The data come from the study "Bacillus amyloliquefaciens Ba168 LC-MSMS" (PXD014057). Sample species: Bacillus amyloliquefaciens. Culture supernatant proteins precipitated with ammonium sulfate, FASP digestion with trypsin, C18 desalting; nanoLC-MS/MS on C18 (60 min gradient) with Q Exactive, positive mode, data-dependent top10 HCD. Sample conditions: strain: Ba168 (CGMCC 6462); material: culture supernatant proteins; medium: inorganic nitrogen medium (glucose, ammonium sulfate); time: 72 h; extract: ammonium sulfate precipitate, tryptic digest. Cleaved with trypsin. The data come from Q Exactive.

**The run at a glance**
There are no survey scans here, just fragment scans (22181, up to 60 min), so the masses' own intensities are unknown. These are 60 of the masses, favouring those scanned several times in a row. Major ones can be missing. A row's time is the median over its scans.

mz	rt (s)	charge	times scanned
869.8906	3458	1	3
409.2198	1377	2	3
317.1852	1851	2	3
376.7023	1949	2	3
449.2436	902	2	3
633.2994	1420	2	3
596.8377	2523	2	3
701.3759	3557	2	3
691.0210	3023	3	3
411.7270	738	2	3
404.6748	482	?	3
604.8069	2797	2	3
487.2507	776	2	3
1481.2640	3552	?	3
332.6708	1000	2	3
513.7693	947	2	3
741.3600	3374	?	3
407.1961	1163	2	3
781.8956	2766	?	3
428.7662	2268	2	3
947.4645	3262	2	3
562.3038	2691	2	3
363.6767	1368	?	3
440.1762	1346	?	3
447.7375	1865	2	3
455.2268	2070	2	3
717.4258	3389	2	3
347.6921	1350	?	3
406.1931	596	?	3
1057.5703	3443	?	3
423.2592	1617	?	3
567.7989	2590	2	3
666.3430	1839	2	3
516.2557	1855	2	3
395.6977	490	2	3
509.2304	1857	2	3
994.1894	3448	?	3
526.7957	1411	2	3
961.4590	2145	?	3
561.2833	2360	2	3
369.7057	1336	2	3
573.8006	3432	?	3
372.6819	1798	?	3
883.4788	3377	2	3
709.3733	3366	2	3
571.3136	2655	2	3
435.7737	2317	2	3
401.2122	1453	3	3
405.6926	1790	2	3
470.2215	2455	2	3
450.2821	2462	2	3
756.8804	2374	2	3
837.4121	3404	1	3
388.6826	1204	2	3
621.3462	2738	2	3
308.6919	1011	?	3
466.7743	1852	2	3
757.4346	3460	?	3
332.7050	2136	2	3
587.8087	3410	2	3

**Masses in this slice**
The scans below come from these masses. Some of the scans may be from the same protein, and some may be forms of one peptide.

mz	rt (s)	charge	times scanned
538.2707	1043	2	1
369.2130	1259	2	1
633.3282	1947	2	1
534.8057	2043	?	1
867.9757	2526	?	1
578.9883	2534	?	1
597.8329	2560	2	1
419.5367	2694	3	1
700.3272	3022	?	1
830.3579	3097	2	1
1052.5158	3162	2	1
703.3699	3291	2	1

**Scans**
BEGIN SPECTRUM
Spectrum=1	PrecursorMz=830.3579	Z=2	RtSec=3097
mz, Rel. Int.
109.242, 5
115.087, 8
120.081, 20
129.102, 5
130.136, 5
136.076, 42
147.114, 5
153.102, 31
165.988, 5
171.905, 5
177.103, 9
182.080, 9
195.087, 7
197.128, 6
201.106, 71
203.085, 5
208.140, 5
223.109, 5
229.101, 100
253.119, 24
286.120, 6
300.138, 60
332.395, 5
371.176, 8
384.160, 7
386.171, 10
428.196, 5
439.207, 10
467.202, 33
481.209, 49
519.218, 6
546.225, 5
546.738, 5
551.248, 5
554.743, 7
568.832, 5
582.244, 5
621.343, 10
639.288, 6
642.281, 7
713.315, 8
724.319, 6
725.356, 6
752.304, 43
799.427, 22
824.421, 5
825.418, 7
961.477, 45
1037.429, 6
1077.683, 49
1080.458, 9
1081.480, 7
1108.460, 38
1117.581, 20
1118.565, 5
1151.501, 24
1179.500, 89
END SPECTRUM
Proposed peptide: ANSGHPGMPMGAAPMAY, high, 99%
Fragment ions: 182.080: y1 +Y | 253.119: y2 +A | 384.160: y3 +M | 481.209: y4 +P | 467.202: b5 | 752.304: b8 +PGM | 1037.429: b11 +PMG | 519.218: b11(2+) | 1108.460: b12 +A | 554.743: b12(2+) | 1179.500: b13 +A | 546.225: b12-NH3(2+) | 439.207: a5 | 724.319: a8 | 1151.501: a13 | 286.120: int(PGM) | 300.138: int(APM) | 371.176: int(AAPM) | 428.196: int(PMGAA) | 136.076: Y immonium

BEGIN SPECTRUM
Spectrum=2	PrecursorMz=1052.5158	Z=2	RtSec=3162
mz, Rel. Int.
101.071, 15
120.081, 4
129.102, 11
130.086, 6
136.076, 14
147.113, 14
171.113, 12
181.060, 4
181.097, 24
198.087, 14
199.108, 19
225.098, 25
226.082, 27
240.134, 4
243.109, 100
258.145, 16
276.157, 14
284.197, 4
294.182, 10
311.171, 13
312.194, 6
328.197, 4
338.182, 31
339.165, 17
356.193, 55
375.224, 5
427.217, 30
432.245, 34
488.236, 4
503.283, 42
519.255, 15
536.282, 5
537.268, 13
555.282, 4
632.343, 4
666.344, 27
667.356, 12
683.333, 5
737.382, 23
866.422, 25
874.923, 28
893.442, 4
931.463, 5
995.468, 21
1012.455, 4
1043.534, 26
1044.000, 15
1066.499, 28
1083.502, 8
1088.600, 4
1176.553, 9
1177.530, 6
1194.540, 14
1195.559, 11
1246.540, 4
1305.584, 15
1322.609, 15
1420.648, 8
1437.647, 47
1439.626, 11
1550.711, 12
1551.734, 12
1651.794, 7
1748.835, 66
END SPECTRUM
Proposed peptide: QNLPTIDQQAEEAYAGVEK, high, 99%
Fragment ions: 147.113: y1 +K | 276.157: y2 +E | 375.224: y3 +V | 432.245: y4 +G | 503.283: y5 +A | 666.344: y6 +Y | 737.382: y7 +A | 866.422: y8 +E | 995.468: y9 +E | 1066.499: y10 +A | 1322.609: y12 +QQ | 1437.647: y13 +D | 1651.794: y15 +TI | 1748.835: y16 +P | 874.923: y16(2+) | 931.463: y17(2+) +L | 243.109: b2 +QN | 356.193: b3 +L | 129.102: y1-H2O | 130.086: y1-NH3 | 258.145: y2-H2O | 1176.553: y11-H2O | 1177.530: y11-NH3 | 1305.584: y12-NH3 | 225.098: b2-H2O | 226.082: b2-NH3 | 338.182: b3-H2O | 339.165: b3-NH3 | 536.282: b5-H2O | 537.268: b5-NH3 | 893.442: b8-NH3 | 101.071: a1 | 328.197: a3 | 1044.000: precursor-NH3(2+) | 171.113: int(PT-CO) | 181.097: int(PT-H2O) | 199.108: int(PT) | 294.182: int(LPT-H2O) | 312.194: int(LPT) | 427.217: int(PTID) | 683.333: int(PTIDQQ) | 136.076: Y immonium

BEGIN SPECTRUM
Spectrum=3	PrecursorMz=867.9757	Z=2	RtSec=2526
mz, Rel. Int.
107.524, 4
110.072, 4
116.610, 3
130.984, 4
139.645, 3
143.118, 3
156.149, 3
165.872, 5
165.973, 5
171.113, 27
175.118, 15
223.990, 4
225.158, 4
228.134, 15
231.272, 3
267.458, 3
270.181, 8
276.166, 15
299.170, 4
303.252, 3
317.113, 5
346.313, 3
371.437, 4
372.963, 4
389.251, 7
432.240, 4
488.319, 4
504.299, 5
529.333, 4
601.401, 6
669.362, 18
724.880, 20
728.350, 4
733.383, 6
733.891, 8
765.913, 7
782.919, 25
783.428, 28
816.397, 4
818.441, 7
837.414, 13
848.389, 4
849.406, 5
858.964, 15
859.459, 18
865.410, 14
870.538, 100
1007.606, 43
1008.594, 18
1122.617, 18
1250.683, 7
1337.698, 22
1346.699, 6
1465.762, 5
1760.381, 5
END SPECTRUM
Proposed peptide: VAVQSQDHPTALVLTR, high, 99%
Fragment ions: 175.118: y1 +R | 276.166: y2 +T | 389.251: y3 +L | 488.319: y4 +V | 601.401: y5 +L | 870.538: y8 +PTA | 1007.606: y9 +H | 504.299: y9(2+) | 1122.617: y10 +D | 1250.683: y11 +Q | 1337.698: y12 +S | 669.362: y12(2+) | 1465.762: y13 +Q | 733.383: y13(2+) | 782.919: y14(2+) +V | 818.441: y15(2+) +A | 171.113: b2 +VA | 270.181: b3 +V | 728.350: b7 | 865.410: b8 +H | 1346.699: b13 | 724.880: y13-NH3(2+) | 848.389: b8-NH3 | 143.118: a2 | 837.414: a8 | 858.964: precursor-H2O(2+) | 859.459: precursor-NH3(2+) | 228.134: int(VQ) | 299.170: int(AVQ) | 110.072: H immonium | 733.891: y13(2+) M+1

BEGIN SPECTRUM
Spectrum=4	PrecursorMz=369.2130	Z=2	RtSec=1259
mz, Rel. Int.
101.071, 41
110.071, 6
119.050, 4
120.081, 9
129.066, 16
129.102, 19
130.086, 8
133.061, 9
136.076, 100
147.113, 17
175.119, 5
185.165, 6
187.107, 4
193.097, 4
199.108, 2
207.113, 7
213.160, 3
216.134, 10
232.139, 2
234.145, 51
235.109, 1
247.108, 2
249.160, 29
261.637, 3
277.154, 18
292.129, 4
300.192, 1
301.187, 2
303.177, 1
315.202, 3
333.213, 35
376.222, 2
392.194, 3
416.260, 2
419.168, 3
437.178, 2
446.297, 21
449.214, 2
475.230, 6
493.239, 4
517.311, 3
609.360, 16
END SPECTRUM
Proposed peptide: GAYIVSK, high, 99%
Fragment ions: 147.113: y1 +K | 234.145: y2 +S | 333.213: y3 +V | 446.297: y4 +I | 609.360: y5 +Y | 129.066: b2 +GA | 292.129: b3 +Y | 129.102: y1-H2O | 130.086: y1-NH3 | 216.134: y2-H2O | 315.202: y3-H2O | 101.071: a2 | 185.165: int(IV-CO) | 187.107: int(VS) | 207.113: int(AY-CO) | 213.160: int(IV) | 235.109: int(AY) | 249.160: int(YI-CO) | 277.154: int(YI) | 300.192: int(IVS) | 376.222: int(YIV) | 136.076: Y immonium

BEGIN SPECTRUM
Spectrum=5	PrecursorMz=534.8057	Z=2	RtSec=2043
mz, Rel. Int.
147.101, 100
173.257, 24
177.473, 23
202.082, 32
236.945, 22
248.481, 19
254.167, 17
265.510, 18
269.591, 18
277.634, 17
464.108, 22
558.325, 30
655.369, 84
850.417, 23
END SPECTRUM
Proposed peptide: NSVLPPNVTK, fairly high, 90%
Fragment ions: 558.325: y5 | 655.369: y6 +P | 202.082: b2 +NS

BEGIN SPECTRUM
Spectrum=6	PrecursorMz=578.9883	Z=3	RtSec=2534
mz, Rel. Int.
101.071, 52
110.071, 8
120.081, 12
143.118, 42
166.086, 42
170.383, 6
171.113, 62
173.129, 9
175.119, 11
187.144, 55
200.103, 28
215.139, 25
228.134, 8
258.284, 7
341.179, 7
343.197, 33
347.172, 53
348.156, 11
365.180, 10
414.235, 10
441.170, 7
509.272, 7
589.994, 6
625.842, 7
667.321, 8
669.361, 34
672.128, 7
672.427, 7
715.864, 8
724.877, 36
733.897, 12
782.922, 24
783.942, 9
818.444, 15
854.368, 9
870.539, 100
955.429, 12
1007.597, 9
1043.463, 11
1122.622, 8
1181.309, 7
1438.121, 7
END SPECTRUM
Same neutral mass as scan 3, at another charge and at about the same time. Shared peaks include that scan's b2, y1, y8, y9, y10, y12(2+), y14(2+) and y15(2+).
Proposed peptide: VAVQSQDHPTALVLTR, high, 99%
Fragment ions: 175.119: y1 +R | 870.539: y8 | 1007.597: y9 +H | 1122.622: y10 +D | 625.842: y11(2+) +Q | 669.361: y12(2+) +S | 782.922: y14(2+) +VQ | 818.444: y15(2+) +A | 171.113: b2 +VA | 724.877: y13-NH3(2+) | 143.118: a2 | 187.144: int(LT-CO) | 215.139: int(LT) | 228.134: int(VQ) | 101.071: Q immonium | 110.071: H immonium

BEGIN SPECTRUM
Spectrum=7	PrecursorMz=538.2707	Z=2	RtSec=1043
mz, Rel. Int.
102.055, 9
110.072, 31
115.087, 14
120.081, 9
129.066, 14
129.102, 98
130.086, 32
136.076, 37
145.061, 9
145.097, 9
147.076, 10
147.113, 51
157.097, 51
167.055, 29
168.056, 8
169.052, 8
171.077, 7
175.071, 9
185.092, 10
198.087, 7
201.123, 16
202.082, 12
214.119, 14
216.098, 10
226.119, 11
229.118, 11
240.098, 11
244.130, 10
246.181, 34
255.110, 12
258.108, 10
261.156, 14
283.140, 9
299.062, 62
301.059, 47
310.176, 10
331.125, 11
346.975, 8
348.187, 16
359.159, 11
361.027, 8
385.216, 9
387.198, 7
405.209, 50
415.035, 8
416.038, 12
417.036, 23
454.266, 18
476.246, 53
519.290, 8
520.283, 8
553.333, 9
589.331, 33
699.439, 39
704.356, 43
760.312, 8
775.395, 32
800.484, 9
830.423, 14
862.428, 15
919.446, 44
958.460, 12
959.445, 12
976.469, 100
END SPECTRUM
Proposed peptide: VGGSADLAGSNK, high, 99%
Fragment ions: 147.113: y1 +K | 261.156: y2 +N | 348.187: y3 +S | 405.209: y4 +G | 476.246: y5 +A | 589.331: y6 +L | 704.356: y7 +D | 775.395: y8 +A | 862.428: y9 +S | 919.446: y10 +G | 976.469: y11 +G | 157.097: b2 +VG | 214.119: b3 +G | 130.086: y1-NH3 | 244.130: y2-NH3 | 387.198: y4-H2O | 958.460: y11-H2O | 959.445: y11-NH3 | 283.140: b4-H2O | 129.102: a2 | 129.066: int(AG) | 145.061: int(GS) | 198.087: int(GSA-H2O) | 201.123: int(DL-CO) | 202.082: int(SN) | 216.098: int(GSA) | 229.118: int(DL) | 331.125: int(GSAD)

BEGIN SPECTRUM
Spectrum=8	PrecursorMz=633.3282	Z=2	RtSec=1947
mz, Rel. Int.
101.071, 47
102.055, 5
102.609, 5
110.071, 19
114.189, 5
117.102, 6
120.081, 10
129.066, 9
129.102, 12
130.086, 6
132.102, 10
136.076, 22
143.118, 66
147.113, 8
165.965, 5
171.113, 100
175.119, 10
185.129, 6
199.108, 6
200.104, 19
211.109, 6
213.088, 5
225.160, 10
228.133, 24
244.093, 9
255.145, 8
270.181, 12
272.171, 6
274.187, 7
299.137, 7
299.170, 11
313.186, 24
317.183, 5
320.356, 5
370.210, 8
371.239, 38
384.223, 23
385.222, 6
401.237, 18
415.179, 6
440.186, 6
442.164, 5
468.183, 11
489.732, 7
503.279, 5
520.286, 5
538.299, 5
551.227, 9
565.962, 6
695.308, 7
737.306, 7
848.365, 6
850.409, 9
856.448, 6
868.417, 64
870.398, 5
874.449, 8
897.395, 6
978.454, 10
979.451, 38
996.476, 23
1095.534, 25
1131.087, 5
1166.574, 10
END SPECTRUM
Compared with scan 3, the neutral mass is about 469.29 Da lighter. The peaks in common include scan 3's b2 and b3. Moved by the same mass: scan 3's y5 to 132.102 (y1 here), y8 to 401.237 (y4 here), y9 to 538.299 (y5 here), y12 to 868.417 (y8 here), y13 to 996.476 (y9 here).
Proposed peptide: VAVQSQDHPTAL, high, 99%
Fragment ions: 132.102: y1 +L | 401.237: y4 +PTA | 538.299: y5 +H | 868.417: y8 +SQD | 996.476: y9 +Q | 1095.534: y10 +V | 1166.574: y11 +A | 171.113: b2 +VA | 270.181: b3 +V | 185.129: y2-H2O | 520.286: y5-H2O | 850.409: y8-H2O | 978.454: y9-H2O | 979.451: y9-NH3 | 489.732: y9-H2O(2+) | 143.118: a2 | 199.108: int(PT) | 228.133: int(VQ) | 244.093: int(QD) | 299.170: int(AVQ) | 468.183: int(SQDH) | 101.071: Q immonium | 110.071: H immonium

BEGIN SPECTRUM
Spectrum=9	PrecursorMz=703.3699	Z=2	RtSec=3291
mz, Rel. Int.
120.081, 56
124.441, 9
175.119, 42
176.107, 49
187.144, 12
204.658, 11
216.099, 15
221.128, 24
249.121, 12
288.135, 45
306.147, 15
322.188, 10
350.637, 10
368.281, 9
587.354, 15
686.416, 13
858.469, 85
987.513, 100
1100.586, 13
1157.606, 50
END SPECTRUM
Proposed peptide: FTGLEGDVLAIDR, high, 99%
Fragment ions: 175.119: y1 +R | 587.354: y5 | 686.416: y6 +V | 858.469: y8 +GD | 987.513: y9 +E | 1100.586: y10 +L | 1157.606: y11 +G | 249.121: b2 +FT | 306.147: b3 +G | 288.135: b3-H2O | 221.128: a2 | 120.081: F immonium

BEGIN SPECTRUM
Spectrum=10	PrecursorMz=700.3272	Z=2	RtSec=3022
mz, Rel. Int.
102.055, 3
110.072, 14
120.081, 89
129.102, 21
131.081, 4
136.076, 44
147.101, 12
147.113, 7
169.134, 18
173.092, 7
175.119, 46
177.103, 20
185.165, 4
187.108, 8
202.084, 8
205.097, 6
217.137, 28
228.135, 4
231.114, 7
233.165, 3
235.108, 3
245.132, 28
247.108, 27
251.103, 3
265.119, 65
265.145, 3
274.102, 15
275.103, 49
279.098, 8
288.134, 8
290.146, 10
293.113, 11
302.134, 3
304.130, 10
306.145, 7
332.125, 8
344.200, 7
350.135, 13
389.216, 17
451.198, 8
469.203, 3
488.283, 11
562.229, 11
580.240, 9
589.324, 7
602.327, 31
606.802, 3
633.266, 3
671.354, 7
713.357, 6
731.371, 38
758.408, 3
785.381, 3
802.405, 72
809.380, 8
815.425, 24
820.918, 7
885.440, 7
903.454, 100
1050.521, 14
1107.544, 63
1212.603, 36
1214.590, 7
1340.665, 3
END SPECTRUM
Proposed peptide: EYGFTAENVVDR, high, 99%
Fragment ions: 175.119: y1 +R | 290.146: y2 +D | 389.216: y3 +V | 488.283: y4 +V | 602.327: y5 +N | 731.371: y6 +E | 802.405: y7 +A | 903.454: y8 +T | 1050.521: y9 +F | 1107.544: y10 +G | 293.113: b2 +EY | 350.135: b3 +G | 713.357: y6-H2O | 785.381: y7-NH3 | 885.440: y8-H2O | 275.103: b2-H2O | 332.125: b3-H2O | 580.240: b5-H2O | 102.055: a1 | 265.119: a2 | 173.092: int(TA) | 177.103: int(GF-CO) | 205.097: int(GF) | 288.134: int(GFT-H2O) | 302.134: int(TAE) | 306.145: int(GFT) | 120.081: F immonium | 136.076: Y immonium

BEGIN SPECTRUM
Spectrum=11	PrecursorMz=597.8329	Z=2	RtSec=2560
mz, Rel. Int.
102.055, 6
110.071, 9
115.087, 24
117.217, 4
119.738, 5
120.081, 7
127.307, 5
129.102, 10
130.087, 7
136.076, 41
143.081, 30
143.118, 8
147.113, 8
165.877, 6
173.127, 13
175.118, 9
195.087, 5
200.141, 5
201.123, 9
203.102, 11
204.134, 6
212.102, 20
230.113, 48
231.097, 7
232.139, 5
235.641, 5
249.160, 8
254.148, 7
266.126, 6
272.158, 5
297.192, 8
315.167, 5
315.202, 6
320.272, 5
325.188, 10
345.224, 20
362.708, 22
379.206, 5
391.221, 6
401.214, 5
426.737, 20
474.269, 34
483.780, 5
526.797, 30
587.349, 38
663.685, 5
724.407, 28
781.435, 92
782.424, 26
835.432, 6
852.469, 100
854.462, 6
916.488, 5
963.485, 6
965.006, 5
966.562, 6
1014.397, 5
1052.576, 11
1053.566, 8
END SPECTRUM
Proposed peptide: AASLAGHLELGR, high, 99%
Fragment ions: 175.118: y1 +R | 232.139: y2 +G | 345.224: y3 +L | 474.269: y4 +E | 587.349: y5 +L | 724.407: y6 +H | 362.708: y6(2+) | 781.435: y7 +G | 391.221: y7(2+) | 852.469: y8 +A | 426.737: y8(2+) | 1052.576: y10 +SL | 526.797: y10(2+) | 143.081: b2 +AA | 230.113: b3 +S | 835.432: y8-NH3 | 212.102: b3-H2O | 325.188: b4-H2O | 115.087: a2 | 173.127: int(SL-CO) | 195.087: int(GH) | 201.123: int(SL) | 254.148: int(ASL-H2O) | 266.126: int(AGH) | 272.158: int(ASL) | 379.206: int(LAGH) | 102.055: E immonium | 110.071: H immonium

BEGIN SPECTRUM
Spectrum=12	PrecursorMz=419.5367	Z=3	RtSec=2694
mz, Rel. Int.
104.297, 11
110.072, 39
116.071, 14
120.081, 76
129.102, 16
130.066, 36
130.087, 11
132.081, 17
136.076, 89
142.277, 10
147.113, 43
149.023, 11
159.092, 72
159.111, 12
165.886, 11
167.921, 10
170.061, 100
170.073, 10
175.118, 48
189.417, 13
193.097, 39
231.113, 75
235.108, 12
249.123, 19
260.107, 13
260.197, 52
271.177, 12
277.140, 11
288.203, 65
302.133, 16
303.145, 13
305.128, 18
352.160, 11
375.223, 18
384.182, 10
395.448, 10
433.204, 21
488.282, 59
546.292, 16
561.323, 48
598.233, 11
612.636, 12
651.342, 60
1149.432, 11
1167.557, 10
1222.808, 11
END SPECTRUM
Proposed peptide: not identified

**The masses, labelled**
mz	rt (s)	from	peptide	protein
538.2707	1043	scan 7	VGGSADLAGSNK	tkt
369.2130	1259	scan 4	GAYIVSK	tkt
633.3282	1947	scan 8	VAVQSQDHPTAL	tkt
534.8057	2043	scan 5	NSVLPPNVTK	tkt
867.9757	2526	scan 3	VAVQSQDHPTALVLTR	tkt
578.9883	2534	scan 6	VAVQSQDHPTALVLTR	tkt
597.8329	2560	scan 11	AASLAGHLELGR	tkt
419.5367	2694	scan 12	no label	-
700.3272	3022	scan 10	EYGFTAENVVDR	tkt
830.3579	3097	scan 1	ANSGHPGMPMGAAPMAY	tkt
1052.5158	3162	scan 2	QNLPTIDQQAEEAYAGVEK	a variant or close relative of tkt
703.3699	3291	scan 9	FTGLEGDVLAIDR	tkt

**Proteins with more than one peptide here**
- Scans 1, 2, 3, 4, 5, 6, 7, 8, 9, 10 and 11: 10 peptides of Transketolase (tkt, A0AAP3YFU3) or of its close relatives.